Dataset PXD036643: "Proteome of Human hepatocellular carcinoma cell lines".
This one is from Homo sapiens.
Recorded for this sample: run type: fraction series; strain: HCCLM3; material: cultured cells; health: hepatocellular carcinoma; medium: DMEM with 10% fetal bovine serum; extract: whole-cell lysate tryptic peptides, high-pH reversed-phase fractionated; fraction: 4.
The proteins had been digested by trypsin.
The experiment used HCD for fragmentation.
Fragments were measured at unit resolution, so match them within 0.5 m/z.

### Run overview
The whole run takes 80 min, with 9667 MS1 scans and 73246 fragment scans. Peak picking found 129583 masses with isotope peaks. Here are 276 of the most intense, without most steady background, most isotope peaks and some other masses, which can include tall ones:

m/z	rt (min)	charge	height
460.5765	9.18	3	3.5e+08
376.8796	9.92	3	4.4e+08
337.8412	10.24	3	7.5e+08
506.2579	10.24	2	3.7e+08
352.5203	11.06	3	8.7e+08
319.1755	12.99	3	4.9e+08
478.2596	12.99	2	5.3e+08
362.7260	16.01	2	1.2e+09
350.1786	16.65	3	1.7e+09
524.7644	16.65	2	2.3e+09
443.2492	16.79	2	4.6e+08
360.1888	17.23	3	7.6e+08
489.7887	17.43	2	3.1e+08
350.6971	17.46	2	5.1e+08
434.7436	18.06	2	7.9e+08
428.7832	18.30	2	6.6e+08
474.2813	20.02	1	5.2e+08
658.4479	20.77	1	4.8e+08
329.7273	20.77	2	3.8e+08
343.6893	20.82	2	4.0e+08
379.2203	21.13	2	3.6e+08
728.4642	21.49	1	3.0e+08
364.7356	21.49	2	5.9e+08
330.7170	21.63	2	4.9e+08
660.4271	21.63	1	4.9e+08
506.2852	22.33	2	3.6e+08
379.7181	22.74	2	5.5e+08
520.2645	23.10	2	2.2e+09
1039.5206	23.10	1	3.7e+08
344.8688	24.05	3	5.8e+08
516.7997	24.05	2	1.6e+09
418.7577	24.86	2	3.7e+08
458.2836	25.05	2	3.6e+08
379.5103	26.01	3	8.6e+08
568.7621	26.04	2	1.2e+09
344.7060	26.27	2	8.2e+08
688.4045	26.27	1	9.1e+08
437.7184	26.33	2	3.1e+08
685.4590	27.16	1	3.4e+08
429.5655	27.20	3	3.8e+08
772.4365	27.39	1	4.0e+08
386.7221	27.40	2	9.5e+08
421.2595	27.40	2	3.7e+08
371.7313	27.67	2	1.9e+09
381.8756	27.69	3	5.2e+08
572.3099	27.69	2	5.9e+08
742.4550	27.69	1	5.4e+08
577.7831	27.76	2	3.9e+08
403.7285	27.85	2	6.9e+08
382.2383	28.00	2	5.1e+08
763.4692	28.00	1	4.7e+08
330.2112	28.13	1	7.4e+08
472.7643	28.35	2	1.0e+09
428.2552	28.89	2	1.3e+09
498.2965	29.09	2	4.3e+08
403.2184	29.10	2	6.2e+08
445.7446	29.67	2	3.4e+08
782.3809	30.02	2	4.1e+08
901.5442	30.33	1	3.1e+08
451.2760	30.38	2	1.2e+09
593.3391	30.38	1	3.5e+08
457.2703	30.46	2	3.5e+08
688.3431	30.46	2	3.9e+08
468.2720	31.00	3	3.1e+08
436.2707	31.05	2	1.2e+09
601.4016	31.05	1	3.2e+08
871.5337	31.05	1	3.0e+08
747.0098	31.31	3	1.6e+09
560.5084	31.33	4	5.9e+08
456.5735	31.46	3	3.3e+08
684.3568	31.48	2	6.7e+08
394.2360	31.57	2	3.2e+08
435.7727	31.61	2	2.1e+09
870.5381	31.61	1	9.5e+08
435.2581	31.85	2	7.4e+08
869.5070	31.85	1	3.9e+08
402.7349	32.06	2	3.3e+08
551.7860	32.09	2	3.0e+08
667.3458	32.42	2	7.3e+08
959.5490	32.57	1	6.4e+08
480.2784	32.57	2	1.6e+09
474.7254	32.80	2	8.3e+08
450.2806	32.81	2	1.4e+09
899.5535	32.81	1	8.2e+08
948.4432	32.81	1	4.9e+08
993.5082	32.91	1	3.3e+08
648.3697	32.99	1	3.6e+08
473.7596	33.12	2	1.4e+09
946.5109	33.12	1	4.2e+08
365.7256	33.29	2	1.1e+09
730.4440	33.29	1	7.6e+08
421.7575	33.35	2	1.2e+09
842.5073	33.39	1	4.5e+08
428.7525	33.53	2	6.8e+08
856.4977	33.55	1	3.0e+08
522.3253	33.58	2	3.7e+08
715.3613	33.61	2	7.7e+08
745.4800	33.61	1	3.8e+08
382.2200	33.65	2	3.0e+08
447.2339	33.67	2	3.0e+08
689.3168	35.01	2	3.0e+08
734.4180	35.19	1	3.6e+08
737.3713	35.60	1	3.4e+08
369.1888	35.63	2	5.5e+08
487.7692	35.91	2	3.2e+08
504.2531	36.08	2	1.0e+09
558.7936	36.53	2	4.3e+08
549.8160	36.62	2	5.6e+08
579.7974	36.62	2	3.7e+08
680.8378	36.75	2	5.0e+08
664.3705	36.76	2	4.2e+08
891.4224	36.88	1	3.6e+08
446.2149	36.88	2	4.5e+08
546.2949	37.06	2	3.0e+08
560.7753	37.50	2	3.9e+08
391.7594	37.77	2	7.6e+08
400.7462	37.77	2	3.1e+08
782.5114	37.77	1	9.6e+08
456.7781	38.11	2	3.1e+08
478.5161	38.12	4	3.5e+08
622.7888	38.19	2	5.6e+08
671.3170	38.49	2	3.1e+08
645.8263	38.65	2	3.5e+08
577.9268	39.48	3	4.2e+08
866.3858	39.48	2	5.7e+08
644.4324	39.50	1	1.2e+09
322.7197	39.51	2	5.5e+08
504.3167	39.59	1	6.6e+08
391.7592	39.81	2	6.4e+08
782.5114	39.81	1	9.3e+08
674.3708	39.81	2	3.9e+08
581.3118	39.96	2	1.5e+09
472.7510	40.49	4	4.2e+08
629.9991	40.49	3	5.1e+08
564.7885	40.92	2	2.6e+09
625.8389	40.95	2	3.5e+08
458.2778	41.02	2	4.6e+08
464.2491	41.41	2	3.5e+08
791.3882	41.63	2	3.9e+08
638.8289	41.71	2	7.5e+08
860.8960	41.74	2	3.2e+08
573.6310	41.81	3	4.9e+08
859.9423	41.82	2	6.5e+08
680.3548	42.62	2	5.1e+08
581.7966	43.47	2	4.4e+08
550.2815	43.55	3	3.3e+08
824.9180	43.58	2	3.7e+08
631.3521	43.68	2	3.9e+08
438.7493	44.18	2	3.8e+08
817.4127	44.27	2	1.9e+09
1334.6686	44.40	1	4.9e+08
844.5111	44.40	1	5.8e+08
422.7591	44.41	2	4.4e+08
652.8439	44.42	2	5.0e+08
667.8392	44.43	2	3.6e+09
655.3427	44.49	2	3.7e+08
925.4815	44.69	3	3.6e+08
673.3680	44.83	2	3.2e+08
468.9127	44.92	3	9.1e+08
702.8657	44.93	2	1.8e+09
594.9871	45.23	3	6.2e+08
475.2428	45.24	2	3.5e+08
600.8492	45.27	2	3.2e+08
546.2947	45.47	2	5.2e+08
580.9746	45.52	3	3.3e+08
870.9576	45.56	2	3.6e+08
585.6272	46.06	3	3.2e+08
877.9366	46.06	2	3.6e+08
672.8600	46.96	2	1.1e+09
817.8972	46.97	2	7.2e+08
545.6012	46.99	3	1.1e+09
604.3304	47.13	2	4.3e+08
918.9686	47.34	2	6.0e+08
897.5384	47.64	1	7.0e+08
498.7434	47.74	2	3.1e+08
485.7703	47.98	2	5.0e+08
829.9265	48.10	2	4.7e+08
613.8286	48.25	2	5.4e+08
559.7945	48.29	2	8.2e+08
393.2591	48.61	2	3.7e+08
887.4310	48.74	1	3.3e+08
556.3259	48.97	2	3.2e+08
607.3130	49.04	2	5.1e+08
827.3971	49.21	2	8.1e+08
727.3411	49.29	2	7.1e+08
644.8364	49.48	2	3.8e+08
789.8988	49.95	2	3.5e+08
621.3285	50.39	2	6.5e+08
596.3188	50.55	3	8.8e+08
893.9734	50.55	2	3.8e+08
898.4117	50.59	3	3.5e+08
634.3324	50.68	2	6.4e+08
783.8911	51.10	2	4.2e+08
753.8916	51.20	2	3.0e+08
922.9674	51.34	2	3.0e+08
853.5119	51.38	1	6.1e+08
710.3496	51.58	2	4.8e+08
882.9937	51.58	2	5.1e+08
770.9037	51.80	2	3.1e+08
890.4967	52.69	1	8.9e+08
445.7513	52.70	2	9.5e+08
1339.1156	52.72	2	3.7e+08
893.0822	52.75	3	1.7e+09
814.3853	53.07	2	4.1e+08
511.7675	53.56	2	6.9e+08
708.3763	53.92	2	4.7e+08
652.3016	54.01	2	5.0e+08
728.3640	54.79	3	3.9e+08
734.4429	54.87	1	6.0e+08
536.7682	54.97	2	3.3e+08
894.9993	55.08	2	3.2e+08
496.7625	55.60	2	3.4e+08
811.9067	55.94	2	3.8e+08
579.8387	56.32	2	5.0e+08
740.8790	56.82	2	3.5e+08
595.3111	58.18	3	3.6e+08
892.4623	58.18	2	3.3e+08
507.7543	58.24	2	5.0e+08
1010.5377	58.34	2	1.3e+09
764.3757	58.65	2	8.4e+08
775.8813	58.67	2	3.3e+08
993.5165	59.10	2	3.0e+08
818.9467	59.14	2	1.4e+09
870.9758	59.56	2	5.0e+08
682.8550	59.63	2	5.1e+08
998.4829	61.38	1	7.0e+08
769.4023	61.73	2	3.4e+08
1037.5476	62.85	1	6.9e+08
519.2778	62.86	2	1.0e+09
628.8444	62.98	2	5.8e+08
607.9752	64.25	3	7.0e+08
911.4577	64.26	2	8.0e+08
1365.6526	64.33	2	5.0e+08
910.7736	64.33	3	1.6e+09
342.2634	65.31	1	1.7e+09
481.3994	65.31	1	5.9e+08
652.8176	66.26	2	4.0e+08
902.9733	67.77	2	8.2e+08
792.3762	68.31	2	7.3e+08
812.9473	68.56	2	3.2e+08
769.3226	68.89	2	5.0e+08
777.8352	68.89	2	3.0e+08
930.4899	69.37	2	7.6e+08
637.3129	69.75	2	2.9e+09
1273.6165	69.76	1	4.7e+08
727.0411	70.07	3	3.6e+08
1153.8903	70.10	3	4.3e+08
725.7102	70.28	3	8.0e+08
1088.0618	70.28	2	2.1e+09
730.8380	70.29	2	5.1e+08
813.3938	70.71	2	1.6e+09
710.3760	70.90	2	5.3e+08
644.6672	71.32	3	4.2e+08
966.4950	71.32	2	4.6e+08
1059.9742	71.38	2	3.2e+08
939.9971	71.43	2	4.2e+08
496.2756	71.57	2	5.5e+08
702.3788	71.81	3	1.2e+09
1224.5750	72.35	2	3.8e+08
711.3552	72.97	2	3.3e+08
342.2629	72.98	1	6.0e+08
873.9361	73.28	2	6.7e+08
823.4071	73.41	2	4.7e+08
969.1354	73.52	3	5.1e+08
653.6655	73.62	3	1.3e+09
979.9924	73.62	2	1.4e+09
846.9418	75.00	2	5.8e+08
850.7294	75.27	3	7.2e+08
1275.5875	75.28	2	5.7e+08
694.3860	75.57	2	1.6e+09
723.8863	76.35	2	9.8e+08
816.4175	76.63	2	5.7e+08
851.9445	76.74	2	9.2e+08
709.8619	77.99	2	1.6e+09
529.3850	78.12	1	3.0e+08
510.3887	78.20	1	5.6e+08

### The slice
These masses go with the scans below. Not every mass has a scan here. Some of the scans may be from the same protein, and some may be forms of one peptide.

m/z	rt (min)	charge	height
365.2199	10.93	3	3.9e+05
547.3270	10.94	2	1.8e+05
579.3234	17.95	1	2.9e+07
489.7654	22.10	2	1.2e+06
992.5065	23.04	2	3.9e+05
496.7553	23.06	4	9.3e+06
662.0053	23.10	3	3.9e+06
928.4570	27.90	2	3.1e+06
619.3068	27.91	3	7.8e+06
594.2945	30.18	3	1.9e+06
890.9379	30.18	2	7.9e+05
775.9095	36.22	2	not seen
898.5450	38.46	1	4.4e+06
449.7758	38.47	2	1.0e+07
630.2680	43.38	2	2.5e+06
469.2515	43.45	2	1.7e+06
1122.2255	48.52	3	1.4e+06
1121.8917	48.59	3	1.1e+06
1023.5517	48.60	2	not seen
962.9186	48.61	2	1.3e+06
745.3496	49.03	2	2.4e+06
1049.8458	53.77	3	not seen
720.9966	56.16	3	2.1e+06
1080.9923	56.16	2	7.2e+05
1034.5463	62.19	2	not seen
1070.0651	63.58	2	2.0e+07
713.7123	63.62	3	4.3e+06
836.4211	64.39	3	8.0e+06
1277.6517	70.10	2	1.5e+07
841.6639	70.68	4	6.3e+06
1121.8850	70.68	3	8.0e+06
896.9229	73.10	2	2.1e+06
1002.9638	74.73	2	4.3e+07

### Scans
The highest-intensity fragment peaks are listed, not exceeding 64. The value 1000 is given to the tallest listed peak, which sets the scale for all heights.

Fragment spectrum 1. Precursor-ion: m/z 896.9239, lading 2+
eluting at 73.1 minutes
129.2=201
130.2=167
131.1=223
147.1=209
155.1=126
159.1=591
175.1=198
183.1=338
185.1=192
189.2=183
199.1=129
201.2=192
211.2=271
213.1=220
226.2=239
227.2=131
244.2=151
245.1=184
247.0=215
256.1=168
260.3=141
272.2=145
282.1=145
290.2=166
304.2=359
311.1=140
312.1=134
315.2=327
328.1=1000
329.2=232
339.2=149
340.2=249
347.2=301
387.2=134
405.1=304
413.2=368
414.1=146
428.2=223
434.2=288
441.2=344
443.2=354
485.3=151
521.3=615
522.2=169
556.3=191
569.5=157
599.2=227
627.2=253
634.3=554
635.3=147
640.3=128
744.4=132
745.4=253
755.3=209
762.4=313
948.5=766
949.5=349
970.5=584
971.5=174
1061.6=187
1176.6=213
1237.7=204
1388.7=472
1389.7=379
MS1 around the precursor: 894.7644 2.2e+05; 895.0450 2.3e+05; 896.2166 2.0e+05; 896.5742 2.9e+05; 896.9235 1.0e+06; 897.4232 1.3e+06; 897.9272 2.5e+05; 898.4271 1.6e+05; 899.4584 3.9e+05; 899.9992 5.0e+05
Leading candidate: TGMDPDDIWQLSSSLK
Probability correct: 0.99
Source protein: Signal peptidase complex subunit 2 (SPCS2, Q15005)
Fragment ions: 131.1 = a2+; 147.1 = y1+; 260.3 = y2+; 290.2 = b3+; 347.2 = y3+; 387.2 = b4-H2O+; 405.1 = b4+; 434.2 = y4+; 521.3 = y5+; 522.2 = y5+ isotope; 599.2 = b6-H2O+; 634.3 = y6+; 635.3 = y6+ isotope; 744.4 = y7-H2O+; 745.4 = y7-NH3+; 762.4 = y7+; 948.5 = y8+; 949.5 = y8+ isotope; 1061.6 = y9+; 1176.6 = y10+; 1388.7 = y12+; 1389.7 = y12+ isotope

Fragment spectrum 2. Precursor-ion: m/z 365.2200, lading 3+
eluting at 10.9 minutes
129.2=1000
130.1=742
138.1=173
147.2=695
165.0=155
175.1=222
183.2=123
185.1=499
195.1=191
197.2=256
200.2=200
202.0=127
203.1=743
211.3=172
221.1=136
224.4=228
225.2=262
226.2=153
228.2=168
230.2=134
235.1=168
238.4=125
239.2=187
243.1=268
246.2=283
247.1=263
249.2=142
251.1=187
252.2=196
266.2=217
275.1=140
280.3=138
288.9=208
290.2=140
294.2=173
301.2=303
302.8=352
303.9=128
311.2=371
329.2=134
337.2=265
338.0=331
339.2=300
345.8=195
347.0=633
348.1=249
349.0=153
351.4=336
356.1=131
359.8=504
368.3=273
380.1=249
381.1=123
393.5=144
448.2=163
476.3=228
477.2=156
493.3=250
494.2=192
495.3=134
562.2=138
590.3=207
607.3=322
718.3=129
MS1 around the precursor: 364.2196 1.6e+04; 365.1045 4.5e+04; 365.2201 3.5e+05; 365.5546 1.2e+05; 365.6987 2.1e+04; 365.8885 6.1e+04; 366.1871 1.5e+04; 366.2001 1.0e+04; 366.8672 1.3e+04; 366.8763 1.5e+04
Leading candidate: KLNHQNIVK
Probability correct: 0.98
Source protein: Inhibitor of nuclear factor kappa-B kinase subunit epsilon (IKBKE, Q14164)
Fragment ions: 129.2 = y1-H2O+; 147.2 = y1+; 246.2 = y2+; 301.2 = y5++; 311.2 = b5++; 356.1 = b3+; 368.3 = b6++; 493.3 = b4+

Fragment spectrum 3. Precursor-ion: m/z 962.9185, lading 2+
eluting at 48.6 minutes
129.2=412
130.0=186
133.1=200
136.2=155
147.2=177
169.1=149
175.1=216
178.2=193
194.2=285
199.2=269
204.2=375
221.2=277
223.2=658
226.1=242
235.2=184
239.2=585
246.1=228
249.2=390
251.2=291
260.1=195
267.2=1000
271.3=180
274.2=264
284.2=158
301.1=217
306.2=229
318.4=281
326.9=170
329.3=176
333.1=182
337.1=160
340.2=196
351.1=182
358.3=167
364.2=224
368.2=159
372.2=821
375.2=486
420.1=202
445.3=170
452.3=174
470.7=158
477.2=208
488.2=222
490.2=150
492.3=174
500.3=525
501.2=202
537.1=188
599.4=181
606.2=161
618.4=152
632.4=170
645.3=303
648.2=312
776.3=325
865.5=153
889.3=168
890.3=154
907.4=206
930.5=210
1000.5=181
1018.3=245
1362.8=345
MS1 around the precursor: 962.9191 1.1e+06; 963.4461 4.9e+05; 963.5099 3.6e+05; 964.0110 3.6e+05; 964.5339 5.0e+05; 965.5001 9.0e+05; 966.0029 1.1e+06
Leading candidate: HETGGYMLEC(cam)VC(cam)LGNGK
Probability correct: 0.99
Source protein: Fibronectin (FN1, P02751)
Fragment ions: 129.2 = y1-H2O+; 136.2 = imm(Y); 147.2 = y1+; 204.2 = y2+; 239.2 = a2+; 249.2 = b2-H2O+; 267.2 = b2+; 301.1 = y3-NH3+; 318.4 = y3+; 340.2 = a3+; 358.3 = y4-NH3+; 368.2 = b3+; 375.2 = y4+; 488.2 = y5+; 645.3 = b6+; 648.2 = y6+; 776.3 = b7+; 889.3 = b8+; 907.4 = y8+; 1000.5 = b9-H2O+; 1018.3 = b9+

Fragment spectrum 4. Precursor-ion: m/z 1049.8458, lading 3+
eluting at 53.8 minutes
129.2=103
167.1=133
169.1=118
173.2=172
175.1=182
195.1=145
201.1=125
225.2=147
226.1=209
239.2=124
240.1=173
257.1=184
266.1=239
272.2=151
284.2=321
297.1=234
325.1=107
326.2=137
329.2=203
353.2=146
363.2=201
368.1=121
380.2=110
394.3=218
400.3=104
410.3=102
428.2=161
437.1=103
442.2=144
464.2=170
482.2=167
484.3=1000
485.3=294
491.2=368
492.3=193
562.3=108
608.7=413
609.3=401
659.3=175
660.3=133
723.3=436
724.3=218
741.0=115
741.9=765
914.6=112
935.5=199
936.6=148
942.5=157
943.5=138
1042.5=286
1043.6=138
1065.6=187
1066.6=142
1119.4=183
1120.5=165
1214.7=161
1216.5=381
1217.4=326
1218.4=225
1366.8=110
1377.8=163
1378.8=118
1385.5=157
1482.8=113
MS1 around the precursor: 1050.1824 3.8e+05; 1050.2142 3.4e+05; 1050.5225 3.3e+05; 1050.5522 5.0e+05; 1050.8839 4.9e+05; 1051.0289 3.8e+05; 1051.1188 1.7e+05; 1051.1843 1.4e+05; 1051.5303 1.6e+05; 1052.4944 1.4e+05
Leading candidate: EAAVGVPPPAQPAPGEPTPPAPPSPDWTSSSR
Probability correct: 0.90
Source protein: Proline-rich protein 15 (PRR15, Q8IV56)
Fragment ions: 175.1 = y1+; 201.1 = b2+; 272.2 = b3+; 353.2 = b4-H2O+; 428.2 = b5+; 608.7 = y11++; 723.3 = y6+; 724.3 = y6+ isotope; 935.5 = y8+; 936.6 = y8+ isotope; 1119.4 = y10+; 1120.5 = y10+ isotope; 1216.5 = y11+; 1217.4 = y11+ isotope

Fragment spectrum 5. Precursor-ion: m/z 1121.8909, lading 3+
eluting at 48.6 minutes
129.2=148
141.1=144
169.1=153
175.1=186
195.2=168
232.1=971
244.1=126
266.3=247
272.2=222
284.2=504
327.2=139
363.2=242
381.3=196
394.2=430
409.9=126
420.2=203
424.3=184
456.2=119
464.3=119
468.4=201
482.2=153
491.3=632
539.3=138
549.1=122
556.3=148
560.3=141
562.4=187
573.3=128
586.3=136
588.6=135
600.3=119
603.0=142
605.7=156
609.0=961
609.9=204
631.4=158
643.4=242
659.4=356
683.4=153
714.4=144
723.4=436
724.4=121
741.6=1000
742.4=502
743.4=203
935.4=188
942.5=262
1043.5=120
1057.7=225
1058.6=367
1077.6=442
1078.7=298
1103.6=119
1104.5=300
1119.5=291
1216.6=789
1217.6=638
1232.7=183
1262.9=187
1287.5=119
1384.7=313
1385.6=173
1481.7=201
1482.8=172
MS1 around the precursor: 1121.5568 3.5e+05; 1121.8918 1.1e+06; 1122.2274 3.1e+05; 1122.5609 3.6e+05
Leading candidate: SKEAAVGVPPPAQPAPGEPTPPAPPSPDWTSSSR at M+1
Probability correct: 0.99
Source protein: Proline-rich protein 15 (PRR15, Q8IV56)
Fragment ions: 175.1 = y1+ or y3++; 244.1 = y2-H2O+ or b5++; 327.2 = b3-H2O+; 420.2 = b9++; 468.4 = y8++; 560.3 = y10++; 586.3 = b6+; 609.0 = y11++; 643.4 = b7+; 714.4 = a8+; 723.4 = y6+; 741.6 = y14++; 935.4 = y8+; 1104.5 = b12+; 1119.5 = y10+; 1216.6 = y11+; 1217.6 = y11+ isotope; 1232.7 = b13+; 1262.9 = y25++ or b27++; 1287.5 = y12+; 1384.7 = y13+; 1385.6 = y13+ isotope; 1481.7 = y14+; 1482.8 = y14+ isotope

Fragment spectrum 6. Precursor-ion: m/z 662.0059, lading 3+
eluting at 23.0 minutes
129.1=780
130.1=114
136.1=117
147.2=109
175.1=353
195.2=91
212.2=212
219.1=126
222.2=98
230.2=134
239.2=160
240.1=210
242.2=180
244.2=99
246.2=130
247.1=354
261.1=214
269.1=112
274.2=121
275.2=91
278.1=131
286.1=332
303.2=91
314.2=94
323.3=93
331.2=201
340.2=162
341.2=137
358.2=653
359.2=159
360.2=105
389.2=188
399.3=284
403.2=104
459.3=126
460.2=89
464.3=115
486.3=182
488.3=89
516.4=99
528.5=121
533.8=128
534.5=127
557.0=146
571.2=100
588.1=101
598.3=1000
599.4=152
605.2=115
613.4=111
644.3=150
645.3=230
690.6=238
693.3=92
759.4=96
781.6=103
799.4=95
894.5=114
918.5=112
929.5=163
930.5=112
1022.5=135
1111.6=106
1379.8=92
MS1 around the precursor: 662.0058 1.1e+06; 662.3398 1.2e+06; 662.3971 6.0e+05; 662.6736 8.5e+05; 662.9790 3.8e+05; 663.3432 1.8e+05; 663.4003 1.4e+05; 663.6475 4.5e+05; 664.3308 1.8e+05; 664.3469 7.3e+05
Leading candidate: KQYNAPTDHGLC(cam)IKPNK
Probability correct: 0.99
Source protein: Growth factor receptor-bound protein 10 (GRB10, Q13322)
Fragment ions: 129.1 = y1-H2O+ or b2++; 136.1 = imm(Y); 147.2 = y1+; 239.2 = b2-H2O+; 240.1 = b2-NH3+; 261.1 = y2+; 303.2 = b5++; 340.2 = y3-H2O+; 358.2 = y3+; 359.2 = y3+ isotope; 403.2 = b3-NH3+; 486.3 = y4+; 528.5 = b9++; 533.8 = y9++; 557.0 = b10++; 599.4 = y5+; 690.6 = y12++; 693.3 = b12++; 759.4 = y6+; 918.5 = b8+; 929.5 = y8+; 930.5 = y8+ isotope; 1379.8 = y12+

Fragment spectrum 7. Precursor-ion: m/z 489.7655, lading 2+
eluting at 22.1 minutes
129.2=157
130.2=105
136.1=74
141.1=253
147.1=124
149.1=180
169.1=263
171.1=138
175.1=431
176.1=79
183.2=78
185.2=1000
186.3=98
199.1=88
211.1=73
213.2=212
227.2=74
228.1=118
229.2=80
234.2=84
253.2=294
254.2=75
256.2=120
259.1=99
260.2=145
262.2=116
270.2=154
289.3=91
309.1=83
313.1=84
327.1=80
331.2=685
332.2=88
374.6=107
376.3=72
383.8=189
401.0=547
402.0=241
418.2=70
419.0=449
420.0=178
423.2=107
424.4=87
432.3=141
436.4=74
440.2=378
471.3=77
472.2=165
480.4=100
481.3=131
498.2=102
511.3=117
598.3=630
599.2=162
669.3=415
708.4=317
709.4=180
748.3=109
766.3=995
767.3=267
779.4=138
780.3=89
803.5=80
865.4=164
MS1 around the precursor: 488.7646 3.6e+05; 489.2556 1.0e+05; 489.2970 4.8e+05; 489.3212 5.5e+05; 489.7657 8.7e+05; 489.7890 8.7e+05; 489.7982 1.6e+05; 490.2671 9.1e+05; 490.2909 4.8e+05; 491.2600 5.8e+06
Leading candidate: IVGGGYTPSK
Probability correct: 0.99
Source protein: Dehydrogenase/reductase SDR family member 9 (DHRS9, Q9BPW9)
Fragment ions: 136.1 = imm(Y); 147.1 = y1+; 185.2 = a2+; 213.2 = b2+; 234.2 = y2+; 270.2 = b3+; 309.1 = b4-H2O+; 313.1 = y3-H2O+; 327.1 = b4+; 331.2 = y3+; 383.8 = y8++; 432.3 = y4+; 709.4 = y7+; 748.3 = y8-H2O+; 766.3 = y8+; 767.3 = y8+ isotope; 865.4 = y9+

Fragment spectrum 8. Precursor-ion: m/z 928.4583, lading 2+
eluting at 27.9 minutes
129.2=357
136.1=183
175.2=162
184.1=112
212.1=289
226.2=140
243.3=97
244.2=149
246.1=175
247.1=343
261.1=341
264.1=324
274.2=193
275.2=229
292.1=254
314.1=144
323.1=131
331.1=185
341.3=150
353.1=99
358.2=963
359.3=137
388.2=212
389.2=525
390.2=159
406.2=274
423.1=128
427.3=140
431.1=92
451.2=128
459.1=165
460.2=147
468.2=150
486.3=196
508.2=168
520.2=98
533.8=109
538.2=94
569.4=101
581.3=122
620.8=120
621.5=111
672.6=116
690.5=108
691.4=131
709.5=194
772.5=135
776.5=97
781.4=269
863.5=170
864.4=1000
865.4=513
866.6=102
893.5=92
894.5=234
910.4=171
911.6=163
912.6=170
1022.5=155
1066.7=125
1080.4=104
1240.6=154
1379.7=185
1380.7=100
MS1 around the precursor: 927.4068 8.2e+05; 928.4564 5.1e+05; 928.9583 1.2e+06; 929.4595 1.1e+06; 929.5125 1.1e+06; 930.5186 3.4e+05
Relative to scan 6, the neutral mass is about 128.09 Da lighter. The peaks in common include that scan's y2+, y3+, y4+, y9++, y12+ and y12++.
Leading candidate: QYNAPTDHGLC(cam)IKPNK
Probability correct: 0.99
Source protein: Growth factor receptor-bound protein 10 (GRB10, Q13322)
Fragment ions: 129.2 = y1-H2O+; 136.1 = imm(Y); 261.1 = y2+; 264.1 = a2+; 274.2 = b2-H2O+; 275.2 = b2-NH3+; 292.1 = b2+; 358.2 = y3+; 359.3 = y3+ isotope; 388.2 = b3-H2O+; 389.2 = b3-NH3+; 390.2 = b3-NH3+ isotope; 406.2 = b3+; 459.1 = b4-H2O+; 486.3 = y4+; 533.8 = y9++; 581.3 = y5-H2O+; 690.5 = y12++; 864.4 = y15++; 910.4 = b8-NH3+; 1066.7 = y9+; 1080.4 = b10-NH3+; 1240.6 = b11-NH3+; 1379.7 = y12+; 1380.7 = y12+ isotope

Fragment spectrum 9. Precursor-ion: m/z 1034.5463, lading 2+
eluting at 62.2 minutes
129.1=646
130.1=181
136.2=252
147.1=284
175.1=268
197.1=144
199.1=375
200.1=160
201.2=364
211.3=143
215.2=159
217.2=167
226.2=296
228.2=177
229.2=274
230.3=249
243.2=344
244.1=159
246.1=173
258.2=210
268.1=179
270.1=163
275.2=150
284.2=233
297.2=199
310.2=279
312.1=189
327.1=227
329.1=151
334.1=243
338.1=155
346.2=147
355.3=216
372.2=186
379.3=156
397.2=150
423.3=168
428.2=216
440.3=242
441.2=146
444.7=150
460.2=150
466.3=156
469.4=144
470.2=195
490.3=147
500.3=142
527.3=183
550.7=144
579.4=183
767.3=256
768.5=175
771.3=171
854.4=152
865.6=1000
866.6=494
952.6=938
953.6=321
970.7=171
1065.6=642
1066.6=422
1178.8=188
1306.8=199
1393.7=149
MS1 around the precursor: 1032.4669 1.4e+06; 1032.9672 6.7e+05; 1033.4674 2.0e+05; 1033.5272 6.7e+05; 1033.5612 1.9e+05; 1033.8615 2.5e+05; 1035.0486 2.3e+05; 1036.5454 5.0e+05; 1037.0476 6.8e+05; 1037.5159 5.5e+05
Leading candidate: LEESESSQLISPPLAQAIR
Probability correct: 0.99
Source protein: Lamina-associated polypeptide 2, isoform alpha (TMPO, P42166)
Fragment ions: 175.1 = y1+; 215.2 = a2+; 243.2 = b2+; 372.2 = b3+; 469.4 = y4-H2O+; 768.5 = y7+; 865.6 = y8+; 866.6 = y8+ isotope; 952.6 = y9+; 953.6 = y9+ isotope; 1065.6 = y10+; 1066.6 = y10+ isotope; 1178.8 = y11+; 1306.8 = y12+; 1393.7 = y13+

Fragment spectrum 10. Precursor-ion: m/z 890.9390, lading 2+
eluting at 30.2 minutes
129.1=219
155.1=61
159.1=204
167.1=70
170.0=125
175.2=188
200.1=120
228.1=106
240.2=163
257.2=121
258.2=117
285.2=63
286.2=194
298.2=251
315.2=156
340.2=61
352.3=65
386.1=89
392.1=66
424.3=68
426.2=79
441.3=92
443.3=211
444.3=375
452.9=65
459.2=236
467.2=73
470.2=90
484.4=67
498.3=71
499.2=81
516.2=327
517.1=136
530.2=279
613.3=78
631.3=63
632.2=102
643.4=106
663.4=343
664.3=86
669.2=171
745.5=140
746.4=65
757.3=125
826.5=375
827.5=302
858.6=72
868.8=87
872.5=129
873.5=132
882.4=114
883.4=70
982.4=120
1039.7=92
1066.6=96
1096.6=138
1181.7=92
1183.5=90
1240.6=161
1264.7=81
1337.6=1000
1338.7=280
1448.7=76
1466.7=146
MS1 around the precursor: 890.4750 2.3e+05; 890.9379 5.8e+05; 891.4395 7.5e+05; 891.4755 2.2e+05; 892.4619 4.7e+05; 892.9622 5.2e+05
Leading candidate: WKEPGSGGPQNLSGPGGR
Probability correct: 0.99
Source protein: Nonsense-mediated mRNA decay factor SMG9 (SMG9, Q9H0W8)
Fragment ions: 175.2 = y1+; 298.2 = b2-NH3+; 315.2 = b2+; 386.1 = y4+; 443.3 = y5+; 444.3 = b3+; 530.2 = y6+; 643.4 = y7+; 757.3 = y8+; 982.4 = y10+; 1039.7 = y11+; 1096.6 = y12+; 1183.5 = y13+; 1240.6 = y14+; 1337.6 = y15+; 1338.7 = b13+; 1448.7 = y16-H2O+; 1466.7 = y16+

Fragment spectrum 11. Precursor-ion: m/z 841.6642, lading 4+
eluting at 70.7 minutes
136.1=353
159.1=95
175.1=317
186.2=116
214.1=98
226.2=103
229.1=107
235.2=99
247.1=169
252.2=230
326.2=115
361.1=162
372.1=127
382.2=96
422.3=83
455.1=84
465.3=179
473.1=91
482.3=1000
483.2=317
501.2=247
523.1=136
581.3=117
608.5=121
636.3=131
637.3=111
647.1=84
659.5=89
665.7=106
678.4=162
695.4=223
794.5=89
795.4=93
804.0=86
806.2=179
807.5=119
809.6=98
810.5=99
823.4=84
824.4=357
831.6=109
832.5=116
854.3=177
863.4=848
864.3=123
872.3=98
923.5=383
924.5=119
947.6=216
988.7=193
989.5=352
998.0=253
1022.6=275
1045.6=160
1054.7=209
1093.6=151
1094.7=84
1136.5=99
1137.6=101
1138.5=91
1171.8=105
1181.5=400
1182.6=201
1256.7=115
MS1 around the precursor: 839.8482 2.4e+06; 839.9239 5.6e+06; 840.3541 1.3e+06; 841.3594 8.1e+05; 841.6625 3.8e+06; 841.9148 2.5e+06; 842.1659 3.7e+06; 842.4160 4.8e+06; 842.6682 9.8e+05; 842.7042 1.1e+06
Leading candidate: WEDSAHKPQSLDTDDPATLYAVVENVPPLR
Probability correct: 0.99
Source protein: Tumor necrosis factor receptor superfamily member 1A (TNFRSF1A, P19438)
Fragment ions: 136.1 = imm(Y); 159.1 = imm(W); 175.1 = y1+; 465.3 = y4-NH3+; 482.3 = y4+; 483.2 = y4+ isotope; 581.3 = y5+; 678.4 = y6-NH3+; 695.4 = y6+; 824.4 = y7+; 854.3 = b7+; 863.4 = b15++; 923.5 = y8+; 924.5 = y8+ isotope; 947.6 = b17++; 998.0 = b18++; 1022.6 = y9+; 1045.6 = b19-H2O++; 1054.7 = b19++; 1093.6 = y10+; 1094.7 = y10+ isotope; 1136.5 = b20++; 1171.8 = b21++; 1256.7 = y11+

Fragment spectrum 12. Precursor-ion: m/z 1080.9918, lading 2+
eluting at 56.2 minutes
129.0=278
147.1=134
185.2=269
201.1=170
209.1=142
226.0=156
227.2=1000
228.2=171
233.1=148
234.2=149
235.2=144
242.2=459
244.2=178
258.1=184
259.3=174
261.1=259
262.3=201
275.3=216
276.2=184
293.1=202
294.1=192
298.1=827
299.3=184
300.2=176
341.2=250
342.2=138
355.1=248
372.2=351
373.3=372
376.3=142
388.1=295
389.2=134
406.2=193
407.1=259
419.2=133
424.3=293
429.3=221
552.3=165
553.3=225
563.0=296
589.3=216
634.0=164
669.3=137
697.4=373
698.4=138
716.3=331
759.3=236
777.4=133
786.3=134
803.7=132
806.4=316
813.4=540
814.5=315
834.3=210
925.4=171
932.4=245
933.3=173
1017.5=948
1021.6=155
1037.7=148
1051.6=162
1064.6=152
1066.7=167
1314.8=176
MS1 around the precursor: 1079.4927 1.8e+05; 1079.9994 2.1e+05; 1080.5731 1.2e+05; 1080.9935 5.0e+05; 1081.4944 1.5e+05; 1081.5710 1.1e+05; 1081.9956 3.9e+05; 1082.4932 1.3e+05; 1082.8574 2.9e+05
Leading candidate: (ac)-ALAGC(cam)PDSFLHHPYYQDK
Probability correct: 0.99
Source protein: Growth factor receptor-bound protein 10 (GRB10, Q13322)
Fragment ions: 129.0 = y1-H2O+; 147.1 = y1+; 209.1 = b2-H2O+; 227.2 = b2+; 244.2 = y2-H2O+; 298.1 = b3+; 355.1 = b4+; 372.2 = y3-H2O+; 373.3 = y3-NH3+; 553.3 = y4+; 716.3 = y5+; 786.3 = a8+; 813.4 = y6+; 932.4 = y7-H2O+ or y15++

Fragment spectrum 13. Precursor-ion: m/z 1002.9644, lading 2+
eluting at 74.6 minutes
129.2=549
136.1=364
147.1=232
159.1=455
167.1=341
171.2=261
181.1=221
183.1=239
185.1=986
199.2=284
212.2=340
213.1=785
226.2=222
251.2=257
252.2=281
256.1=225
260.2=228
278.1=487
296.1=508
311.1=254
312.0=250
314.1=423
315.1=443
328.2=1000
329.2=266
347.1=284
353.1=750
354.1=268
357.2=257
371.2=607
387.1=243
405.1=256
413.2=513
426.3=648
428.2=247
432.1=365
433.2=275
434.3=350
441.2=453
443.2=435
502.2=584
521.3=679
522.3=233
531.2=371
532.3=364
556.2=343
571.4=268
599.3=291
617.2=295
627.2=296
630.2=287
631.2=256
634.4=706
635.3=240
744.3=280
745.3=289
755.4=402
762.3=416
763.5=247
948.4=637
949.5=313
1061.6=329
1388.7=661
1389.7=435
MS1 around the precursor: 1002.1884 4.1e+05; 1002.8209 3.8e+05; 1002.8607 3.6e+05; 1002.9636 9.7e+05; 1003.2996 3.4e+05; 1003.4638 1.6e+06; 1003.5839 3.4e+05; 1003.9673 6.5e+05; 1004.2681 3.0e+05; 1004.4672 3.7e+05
Against scan 1, the neutral mass is about 212.08 Da heavier. Shared peaks include that scan's y3+, y4+, y5+, y6+, y7+, y8+, y9+ and y12+. Shifted by that mass: that scan's b3+ to 502.2 (b5+ here), b4+ to 617.2 (b6+ here).
Leading candidate: DPTGMDPDDIWQLSSSLK
Probability correct: 0.99
Source protein: Signal peptidase complex subunit 2 (SPCS2, Q15005)
Fragment ions: 147.1 = y1+; 159.1 = imm(W); 185.1 = a2+; 213.1 = b2+; 260.2 = y2+; 296.1 = b3-H2O+; 314.1 = b3+; 347.1 = y3+; 353.1 = b4-H2O+; 371.2 = b4+; 434.3 = y4+; 502.2 = b5+; 521.3 = y5+; 522.3 = y5+ isotope; 531.2 = y9++; 599.3 = b6-H2O+; 617.2 = b6+; 634.4 = y6+; 635.3 = y6+ isotope; 745.3 = y7-NH3+; 762.3 = y7+; 763.5 = y7+ isotope; 948.4 = y8+; 949.5 = y8+ isotope; 1061.6 = y9+; 1388.7 = y12+; 1389.7 = y12+ isotope

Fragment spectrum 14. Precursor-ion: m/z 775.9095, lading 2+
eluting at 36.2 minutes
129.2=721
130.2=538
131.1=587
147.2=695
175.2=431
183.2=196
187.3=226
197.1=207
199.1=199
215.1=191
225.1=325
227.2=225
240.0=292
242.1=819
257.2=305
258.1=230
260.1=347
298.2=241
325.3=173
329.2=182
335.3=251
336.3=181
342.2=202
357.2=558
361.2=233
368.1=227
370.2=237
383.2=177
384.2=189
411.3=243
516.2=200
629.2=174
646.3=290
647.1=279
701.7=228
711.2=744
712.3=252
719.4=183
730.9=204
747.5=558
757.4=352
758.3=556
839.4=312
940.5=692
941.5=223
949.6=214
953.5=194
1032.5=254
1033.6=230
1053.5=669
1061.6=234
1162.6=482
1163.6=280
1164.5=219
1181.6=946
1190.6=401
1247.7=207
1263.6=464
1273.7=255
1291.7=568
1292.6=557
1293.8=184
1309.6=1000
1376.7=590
Leading candidate: LQQQLTQAQETLK and a sodium ion in place of a proton (+21.982 Da), position not fixed by the fragments
Probability correct: 0.90
Source protein: Transducin beta-like protein 2 (TBL2, Q9Y4P3)
Fragment ions: 129.2 = y1-H2O+; 147.2 = y1+; 225.1 = b2-NH3+; 242.1 = b2+; 260.1 = y2+; 342.2 = a3+; 361.2 = y3+; 370.2 = b3+; 411.3 = y7-H2O++; 711.2 = y6+; 719.4 = y12++; 839.4 = y7+; 940.5 = y8+; 941.5 = y8+ isotope; 1053.5 = y9+; 1181.6 = y10+; 1190.6 = b10+; 1273.7 = b11-H2O+; 1291.7 = b11+; 1292.6 = b11+ isotope; 1309.6 = y11+

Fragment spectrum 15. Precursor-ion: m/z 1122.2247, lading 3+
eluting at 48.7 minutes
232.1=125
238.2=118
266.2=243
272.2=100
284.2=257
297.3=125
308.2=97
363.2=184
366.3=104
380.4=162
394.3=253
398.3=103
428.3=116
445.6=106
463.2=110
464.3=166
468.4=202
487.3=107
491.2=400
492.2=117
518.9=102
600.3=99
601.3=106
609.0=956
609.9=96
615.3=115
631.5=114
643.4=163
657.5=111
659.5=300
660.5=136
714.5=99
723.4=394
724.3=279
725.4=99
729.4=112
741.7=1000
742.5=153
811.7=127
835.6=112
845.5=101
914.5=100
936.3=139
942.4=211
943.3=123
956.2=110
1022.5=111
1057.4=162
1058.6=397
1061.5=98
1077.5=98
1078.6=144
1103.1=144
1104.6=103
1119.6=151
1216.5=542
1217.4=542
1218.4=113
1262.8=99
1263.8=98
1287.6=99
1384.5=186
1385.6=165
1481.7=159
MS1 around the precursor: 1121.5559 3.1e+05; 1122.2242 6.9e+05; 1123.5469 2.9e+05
Leading candidate: SKEAAVGVPPPAQPAPGEPTPPAPPSPDWTSSSR at M+2
Probability correct: 0.90
Source protein: Proline-rich protein 15 (PRR15, Q8IV56)
Fragment ions: 398.3 = b4-H2O+; 468.4 = y8++; 487.3 = b5+; 609.0 = y11++; 615.3 = a7+; 643.4 = b7+; 714.5 = a8+; 723.4 = y6+; 741.7 = y14++; 1022.5 = y9+; 1104.6 = b12+; 1119.6 = y10+; 1216.5 = y11+; 1262.8 = y25++; 1287.6 = y12+; 1384.5 = y13+; 1385.6 = y13+ isotope; 1481.7 = y14+

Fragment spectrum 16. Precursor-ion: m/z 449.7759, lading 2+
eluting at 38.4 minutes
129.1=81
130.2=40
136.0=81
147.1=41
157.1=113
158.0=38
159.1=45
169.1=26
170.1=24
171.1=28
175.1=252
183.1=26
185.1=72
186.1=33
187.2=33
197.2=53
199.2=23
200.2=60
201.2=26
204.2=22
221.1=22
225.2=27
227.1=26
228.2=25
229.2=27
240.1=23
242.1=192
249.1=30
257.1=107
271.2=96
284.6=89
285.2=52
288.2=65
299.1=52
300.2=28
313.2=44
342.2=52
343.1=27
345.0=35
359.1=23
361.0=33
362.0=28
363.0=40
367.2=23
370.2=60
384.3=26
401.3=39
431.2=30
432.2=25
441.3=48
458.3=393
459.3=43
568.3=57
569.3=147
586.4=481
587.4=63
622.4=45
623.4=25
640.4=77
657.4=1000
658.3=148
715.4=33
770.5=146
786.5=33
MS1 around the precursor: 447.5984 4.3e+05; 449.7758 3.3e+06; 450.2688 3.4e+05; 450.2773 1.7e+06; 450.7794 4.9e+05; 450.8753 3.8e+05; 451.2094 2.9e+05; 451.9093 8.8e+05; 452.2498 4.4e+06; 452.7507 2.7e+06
Leading candidate: QLAGQLLR
Probability correct: 0.90
Other candidates: QLAQGLLR (prob. 0.05)
The peaks leave doubt about the order of one residue pair.
Source protein: Protein FAM167B (FAM167B, Q9BTA0)
Fragment ions for the first candidate: 157.1 = y1-H2O+; 175.1 = y1+; 225.2 = b2-NH3+; 242.1 = b2+; 271.2 = y2-NH3+; 285.2 = a3+; 288.2 = y2+; 313.2 = b3+; 370.2 = b4+; 401.3 = y3+; 569.3 = y5-NH3+; 586.4 = y5+; 587.4 = y5+ isotope; 640.4 = y6-NH3+; 657.4 = y6+; 658.3 = y6+ isotope; 770.5 = y7+

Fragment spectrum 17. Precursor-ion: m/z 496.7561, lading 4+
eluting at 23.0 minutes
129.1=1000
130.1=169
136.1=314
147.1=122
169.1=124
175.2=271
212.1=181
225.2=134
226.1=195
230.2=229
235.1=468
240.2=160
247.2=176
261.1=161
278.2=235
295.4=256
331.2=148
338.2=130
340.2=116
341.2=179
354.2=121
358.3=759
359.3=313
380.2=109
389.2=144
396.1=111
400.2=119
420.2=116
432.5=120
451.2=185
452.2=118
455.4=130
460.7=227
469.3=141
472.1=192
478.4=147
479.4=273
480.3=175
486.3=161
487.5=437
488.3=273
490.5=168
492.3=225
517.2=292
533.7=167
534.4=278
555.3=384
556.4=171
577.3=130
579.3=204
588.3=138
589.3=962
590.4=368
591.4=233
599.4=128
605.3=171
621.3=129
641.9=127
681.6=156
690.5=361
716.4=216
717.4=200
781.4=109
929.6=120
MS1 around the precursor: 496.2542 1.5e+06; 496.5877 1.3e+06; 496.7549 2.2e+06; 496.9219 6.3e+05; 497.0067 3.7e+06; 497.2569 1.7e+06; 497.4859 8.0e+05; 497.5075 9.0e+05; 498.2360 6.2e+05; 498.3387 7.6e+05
The same neutral mass as scan 6, in a different charge state and at about the same time. The peaks in common include that scan's y1+, y2+, y3+, y4+, y5+, y8+, y9++ and y12++.
Leading candidate: KQYNAPTDHGLC(cam)IKPNK
Probability correct: 0.99
Source protein: Growth factor receptor-bound protein 10 (GRB10, Q13322)
Fragment ions: 129.1 = y1-H2O+ or b2++; 136.1 = imm(Y); 147.1 = y1+; 261.1 = y2+; 340.2 = y3-H2O+; 341.2 = y3-NH3+; 358.3 = y3+; 420.2 = b3+; 469.3 = y4-NH3+; 486.3 = y4+; 533.7 = y9++; 588.3 = b5-NH3+; 599.4 = y5+; 605.3 = b5+; 641.9 = y11++; 690.5 = y12++; 929.6 = y8+

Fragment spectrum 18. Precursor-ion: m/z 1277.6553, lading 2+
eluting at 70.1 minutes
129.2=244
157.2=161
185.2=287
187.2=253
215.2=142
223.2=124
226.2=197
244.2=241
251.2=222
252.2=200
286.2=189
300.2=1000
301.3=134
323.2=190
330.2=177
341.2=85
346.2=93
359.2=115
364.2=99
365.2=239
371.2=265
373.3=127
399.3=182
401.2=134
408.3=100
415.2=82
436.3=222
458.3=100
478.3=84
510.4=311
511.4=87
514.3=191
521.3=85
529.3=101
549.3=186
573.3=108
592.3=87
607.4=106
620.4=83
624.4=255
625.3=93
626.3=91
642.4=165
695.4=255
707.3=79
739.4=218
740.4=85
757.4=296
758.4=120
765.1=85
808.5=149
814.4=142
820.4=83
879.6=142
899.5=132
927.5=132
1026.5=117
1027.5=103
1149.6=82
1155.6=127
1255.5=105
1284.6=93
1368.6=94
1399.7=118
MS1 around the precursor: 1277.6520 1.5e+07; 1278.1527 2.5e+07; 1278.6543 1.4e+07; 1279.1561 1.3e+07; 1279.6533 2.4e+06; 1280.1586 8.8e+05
Leading candidate: LADVDKDGLLDDEEFALANHLIK
Probability correct: 0.99
Source protein: EH domain-containing protein 1 (EHD1, Q9H4M9)
Fragment ions: 129.2 = y1-H2O+; 157.2 = a2+; 185.2 = b2+; 300.2 = b3+; 371.2 = a4+; 373.3 = y3+; 399.3 = b4+; 510.4 = y4+; 511.4 = y4+ isotope; 514.3 = b5+; 607.4 = y5-NH3+; 624.4 = y5+ or b6-H2O+; 642.4 = b6+; 695.4 = y6+; 739.4 = b7-H2O+; 757.4 = b7+; 758.4 = b7+ isotope; 808.5 = y7+; 814.4 = b8+; 879.6 = y8+; 899.5 = a9+ or y16++; 927.5 = b9+; 1026.5 = y9+; 1155.6 = b11+ or y10+; 1284.6 = y11+; 1399.7 = b13+ or y12+

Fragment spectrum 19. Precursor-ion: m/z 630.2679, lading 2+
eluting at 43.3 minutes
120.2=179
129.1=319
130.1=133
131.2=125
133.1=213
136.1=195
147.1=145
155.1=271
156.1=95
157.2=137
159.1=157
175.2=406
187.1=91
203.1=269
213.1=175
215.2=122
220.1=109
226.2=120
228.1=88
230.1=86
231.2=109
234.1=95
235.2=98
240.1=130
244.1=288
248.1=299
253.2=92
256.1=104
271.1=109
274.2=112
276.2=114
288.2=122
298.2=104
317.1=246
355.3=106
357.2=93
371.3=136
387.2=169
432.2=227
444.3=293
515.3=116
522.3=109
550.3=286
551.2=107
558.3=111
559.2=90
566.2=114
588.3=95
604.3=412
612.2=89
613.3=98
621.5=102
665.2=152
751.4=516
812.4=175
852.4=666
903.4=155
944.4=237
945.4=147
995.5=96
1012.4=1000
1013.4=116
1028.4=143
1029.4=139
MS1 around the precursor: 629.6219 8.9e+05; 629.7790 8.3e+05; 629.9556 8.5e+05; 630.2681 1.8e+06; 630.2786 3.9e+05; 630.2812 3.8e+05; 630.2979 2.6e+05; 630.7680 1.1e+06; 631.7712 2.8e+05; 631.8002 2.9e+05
Leading candidate: SC(cam)C(cam)TFC(cam)GVLR
Probability correct: 0.99
Source protein: Cytoplasmic tRNA 2-thiolation protein 1 (CTU1, Q7Z7A3)
Fragment ions: 120.2 = imm(F); 175.2 = y1+; 220.1 = a2+; 230.1 = b2-H2O+; 248.1 = b2+; 271.1 = y2-NH3+; 288.2 = y2+; 387.2 = y3+; 444.3 = y4+; 604.3 = y5+; 621.5 = precursor-H2O++; 751.4 = y6+; 852.4 = y7+; 1012.4 = y8+; 1013.4 = y8+ isotope

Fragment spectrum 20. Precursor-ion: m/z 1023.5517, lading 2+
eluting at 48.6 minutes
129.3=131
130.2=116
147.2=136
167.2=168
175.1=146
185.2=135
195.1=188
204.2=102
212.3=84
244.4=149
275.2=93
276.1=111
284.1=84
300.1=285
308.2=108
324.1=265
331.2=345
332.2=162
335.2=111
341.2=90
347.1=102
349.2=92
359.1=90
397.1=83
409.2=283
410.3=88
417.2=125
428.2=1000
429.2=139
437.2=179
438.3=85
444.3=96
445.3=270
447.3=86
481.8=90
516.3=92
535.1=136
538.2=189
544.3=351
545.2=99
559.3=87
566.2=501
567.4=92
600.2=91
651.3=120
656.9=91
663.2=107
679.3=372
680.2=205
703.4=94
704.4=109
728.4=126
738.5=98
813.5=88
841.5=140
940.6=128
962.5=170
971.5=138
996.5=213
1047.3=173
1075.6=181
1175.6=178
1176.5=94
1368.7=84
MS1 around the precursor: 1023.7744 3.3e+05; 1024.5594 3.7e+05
Leading candidate: LEGHELPADLPPHLVPPSK
Probability correct: 0.99
Source protein: EH domain-containing protein 1 (EHD1, Q9H4M9)
Fragment ions: 147.2 = y1+; 300.1 = b3+; 331.2 = y3+; 409.2 = a4+; 428.2 = y4+; 429.2 = y4+ isotope; 437.2 = b4+; 481.8 = b9++; 538.2 = a5+; 566.2 = b5+; 567.4 = b5+ isotope; 651.3 = a6+; 679.3 = b6+; 680.2 = b6+ isotope; 962.5 = b9+; 971.5 = y9+; 1075.6 = b10+

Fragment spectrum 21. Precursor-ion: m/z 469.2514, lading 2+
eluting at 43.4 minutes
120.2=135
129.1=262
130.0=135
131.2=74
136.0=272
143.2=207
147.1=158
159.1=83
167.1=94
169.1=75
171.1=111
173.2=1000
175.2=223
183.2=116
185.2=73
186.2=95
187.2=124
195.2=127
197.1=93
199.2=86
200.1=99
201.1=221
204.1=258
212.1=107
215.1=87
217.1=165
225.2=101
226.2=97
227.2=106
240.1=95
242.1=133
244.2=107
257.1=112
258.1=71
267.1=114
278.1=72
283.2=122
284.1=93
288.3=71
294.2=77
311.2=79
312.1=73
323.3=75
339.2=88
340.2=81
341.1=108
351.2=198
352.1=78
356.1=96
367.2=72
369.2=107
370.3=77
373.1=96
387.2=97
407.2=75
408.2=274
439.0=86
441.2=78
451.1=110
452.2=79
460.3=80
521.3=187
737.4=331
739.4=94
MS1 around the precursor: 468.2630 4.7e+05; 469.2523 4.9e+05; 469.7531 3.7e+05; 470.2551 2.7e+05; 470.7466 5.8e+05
Leading candidate: SLSEIGFGK
Probability correct: 0.99
Source protein: Cyclin-dependent kinase 17 (CDK17, Q00537) (or a close relative)
Fragment ions: 120.2 = imm(F); 129.1 = y1-H2O+; 147.1 = y1+; 173.2 = a2+; 186.2 = y2-H2O+; 201.1 = b2+; 204.1 = y2+; 288.3 = b3+; 351.2 = y3+; 369.2 = y7++; 408.2 = y4+; 460.3 = precursor-H2O++; 521.3 = y5+; 737.4 = y7+

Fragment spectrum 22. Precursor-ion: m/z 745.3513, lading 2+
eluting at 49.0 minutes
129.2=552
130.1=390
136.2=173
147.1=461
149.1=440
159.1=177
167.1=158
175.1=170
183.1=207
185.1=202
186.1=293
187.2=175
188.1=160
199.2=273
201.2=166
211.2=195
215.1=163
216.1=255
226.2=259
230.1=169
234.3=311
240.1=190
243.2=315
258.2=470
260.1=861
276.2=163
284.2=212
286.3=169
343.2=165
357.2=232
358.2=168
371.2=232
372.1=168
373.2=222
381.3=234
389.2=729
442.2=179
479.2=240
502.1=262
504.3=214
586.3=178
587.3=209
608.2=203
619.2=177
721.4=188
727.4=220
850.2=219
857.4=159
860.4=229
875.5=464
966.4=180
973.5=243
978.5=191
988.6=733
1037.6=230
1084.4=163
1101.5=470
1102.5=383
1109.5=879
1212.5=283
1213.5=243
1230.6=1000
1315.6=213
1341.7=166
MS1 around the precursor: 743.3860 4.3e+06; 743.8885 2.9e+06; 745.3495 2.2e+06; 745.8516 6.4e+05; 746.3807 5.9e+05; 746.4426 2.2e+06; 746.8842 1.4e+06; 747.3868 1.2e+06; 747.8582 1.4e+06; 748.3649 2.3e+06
Leading candidate: MQELLQTQDFSK + a sodium ion in place of a proton (+21.982 Da) (site open)
Probability correct: 0.90
Source protein: EH domain-containing protein 1 (EHD1, Q9H4M9)
Fragment ions: 129.2 = y1-H2O+; 147.1 = y1+; 216.1 = y2-H2O+; 234.3 = y2+; 243.2 = b2-NH3+; 260.1 = b2+; 371.2 = b3-H2O+; 381.3 = y3+; 389.2 = b3+; 502.1 = b4+; 587.3 = a5+; 857.4 = y7-H2O+; 875.5 = y7+; 988.6 = y8+; 1101.5 = y9+; 1102.5 = y9+ isotope; 1109.5 = b9+; 1212.5 = y10-H2O+; 1213.5 = y10-H2O+ isotope; 1230.6 = y10+; 1341.7 = y11-NH3+

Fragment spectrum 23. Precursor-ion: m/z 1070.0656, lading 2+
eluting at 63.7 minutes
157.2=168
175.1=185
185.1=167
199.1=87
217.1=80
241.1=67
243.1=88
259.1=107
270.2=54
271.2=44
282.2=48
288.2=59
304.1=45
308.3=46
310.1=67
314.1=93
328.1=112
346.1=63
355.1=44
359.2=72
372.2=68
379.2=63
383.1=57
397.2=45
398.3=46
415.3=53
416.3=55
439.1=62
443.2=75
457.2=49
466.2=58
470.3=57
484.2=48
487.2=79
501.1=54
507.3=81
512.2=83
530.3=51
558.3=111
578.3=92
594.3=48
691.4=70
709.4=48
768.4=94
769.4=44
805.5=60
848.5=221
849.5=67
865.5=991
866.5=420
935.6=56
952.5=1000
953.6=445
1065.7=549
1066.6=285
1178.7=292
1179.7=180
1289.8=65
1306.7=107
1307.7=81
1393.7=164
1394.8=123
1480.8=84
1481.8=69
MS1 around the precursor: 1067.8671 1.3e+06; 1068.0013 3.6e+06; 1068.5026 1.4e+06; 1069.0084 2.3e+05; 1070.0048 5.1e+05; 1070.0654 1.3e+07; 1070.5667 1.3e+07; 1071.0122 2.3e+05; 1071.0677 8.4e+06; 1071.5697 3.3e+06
Compared with scan 9, this peptide measures about 71.04 Da heavier. The peaks in common include scan 9's y1+, y7+, y8+, y9+, y10+, y11+, y12+ and y13+. Moved by the same mass: that scan's b2+ to 314.1 (b3+ here), b3+ to 443.2 (b4+ here).
Leading candidate: ALEESESSQLISPPLAQAIR
Probability correct: 0.99
Source protein: Lamina-associated polypeptide 2, isoform alpha (TMPO, P42166)
Fragment ions: 157.2 = a2+; 175.1 = y1+; 185.1 = b2+; 270.2 = y2-H2O+; 288.2 = y2+; 314.1 = b3+; 359.2 = y3+; 415.3 = a4+; 443.2 = b4+; 470.3 = y4-NH3+; 487.2 = y4+; 512.2 = b5-H2O+; 530.3 = b5+; 558.3 = y5+; 768.4 = y7+; 769.4 = y7+ isotope; 805.5 = y15++; 848.5 = y8-NH3+; 849.5 = y8-NH3+ isotope; 865.5 = y8+; 866.5 = y8+ isotope; 935.6 = y9-NH3+; 952.5 = y9+; 953.6 = y9+ isotope; 1065.7 = y10+; 1066.6 = y10+ isotope; 1178.7 = y11+; 1179.7 = y11+ isotope; 1289.8 = y12-NH3+; 1306.7 = y12+; 1307.7 = y12+ isotope; 1393.7 = y13+; 1394.8 = y13+ isotope; 1480.8 = y14+; 1481.8 = y14+ isotope

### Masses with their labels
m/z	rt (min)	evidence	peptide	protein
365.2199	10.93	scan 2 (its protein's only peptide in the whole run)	KLNHQNIVK	IKBKE (rests on one peptide)
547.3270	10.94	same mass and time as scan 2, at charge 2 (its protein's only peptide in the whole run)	KLNHQNIVK	IKBKE (rests on one peptide)
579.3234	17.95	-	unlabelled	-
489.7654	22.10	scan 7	IVGGGYTPSK	DHRS9
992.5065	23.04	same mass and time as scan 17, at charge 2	KQYNAPTDHGLC(cam)IKPNK	GRB10
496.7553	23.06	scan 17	KQYNAPTDHGLC(cam)IKPNK	GRB10
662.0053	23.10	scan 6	KQYNAPTDHGLC(cam)IKPNK	GRB10
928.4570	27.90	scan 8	QYNAPTDHGLC(cam)IKPNK	GRB10
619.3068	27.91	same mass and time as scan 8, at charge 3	QYNAPTDHGLC(cam)IKPNK	GRB10
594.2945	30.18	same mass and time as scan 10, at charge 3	WKEPGSGGPQNLSGPGGR	SMG9
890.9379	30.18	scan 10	WKEPGSGGPQNLSGPGGR	SMG9
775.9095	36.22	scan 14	LQQQLTQAQETLK with a sodium ion in place of a proton (+21.982 Da) (unlocalised)	TBL2
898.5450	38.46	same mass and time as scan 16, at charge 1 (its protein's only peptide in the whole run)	QLAGQLLR	FAM167B (rests on one peptide)
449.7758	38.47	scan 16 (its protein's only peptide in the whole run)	QLAGQLLR	FAM167B (rests on one peptide)
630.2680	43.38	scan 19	SC(cam)C(cam)TFC(cam)GVLR	CTU1
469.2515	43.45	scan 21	SLSEIGFGK	CDK17 (or a close relative)
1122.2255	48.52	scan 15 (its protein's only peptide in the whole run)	SKEAAVGVPPPAQPAPGEPTPPAPPSPDWTSSSR at M+2	PRR15 (rests on one peptide)
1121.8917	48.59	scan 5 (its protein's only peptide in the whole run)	SKEAAVGVPPPAQPAPGEPTPPAPPSPDWTSSSR at M+1	PRR15 (rests on one peptide)
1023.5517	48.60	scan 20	LEGHELPADLPPHLVPPSK	EHD1
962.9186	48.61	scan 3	HETGGYMLEC(cam)VC(cam)LGNGK	FN1
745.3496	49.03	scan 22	MQELLQTQDFSK with a sodium ion in place of a proton (+21.982 Da) (unlocalised)	EHD1
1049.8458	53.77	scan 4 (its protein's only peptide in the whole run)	EAAVGVPPPAQPAPGEPTPPAPPSPDWTSSSR	PRR15 (rests on one peptide)
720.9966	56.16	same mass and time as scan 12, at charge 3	(ac)-ALAGC(cam)PDSFLHHPYYQDK	GRB10
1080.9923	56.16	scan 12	(ac)-ALAGC(cam)PDSFLHHPYYQDK	GRB10
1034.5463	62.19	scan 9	LEESESSQLISPPLAQAIR	TMPO
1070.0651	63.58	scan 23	ALEESESSQLISPPLAQAIR	TMPO
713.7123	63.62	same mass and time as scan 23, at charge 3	ALEESESSQLISPPLAQAIR	TMPO
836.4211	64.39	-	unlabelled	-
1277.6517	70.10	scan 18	LADVDKDGLLDDEEFALANHLIK	EHD1
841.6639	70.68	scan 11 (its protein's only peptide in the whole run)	WEDSAHKPQSLDTDDPATLYAVVENVPPLR	TNFRSF1A (rests on one peptide)
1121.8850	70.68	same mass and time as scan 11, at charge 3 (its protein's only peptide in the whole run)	WEDSAHKPQSLDTDDPATLYAVVENVPPLR	TNFRSF1A (rests on one peptide)
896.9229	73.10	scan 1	TGMDPDDIWQLSSSLK	SPCS2
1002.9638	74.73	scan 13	DPTGMDPDDIWQLSSSLK	SPCS2

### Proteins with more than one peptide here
- Scans 1 and 13: 2 peptides of Signal peptidase complex subunit 2 (SPCS2, Q15005). These scans cover residues 147-164 of its 226 residues.
- Scans 4, 5 and 15: 2 peptides of Proline-rich protein 15 (PRR15, Q8IV56). These scans cover residues 24-57 of its 129 residues.
- Scans 6, 8, 12 and 17: 3 peptides of Growth factor receptor-bound protein 10 (GRB10, Q13322). These scans cover residues 2-19 and 352-368 of its 594 residues.
- Scans 9 and 23: 2 peptides of Lamina-associated polypeptide 2, isoform alpha (TMPO, P42166). These scans cover residues 359-378 of its 694 residues.
- Scans 18, 20 and 22: 3 peptides of EH domain-containing protein 1 (EHD1, Q9H4M9). These scans cover residues 359-370, 487-509 and 512-530 of its 534 residues.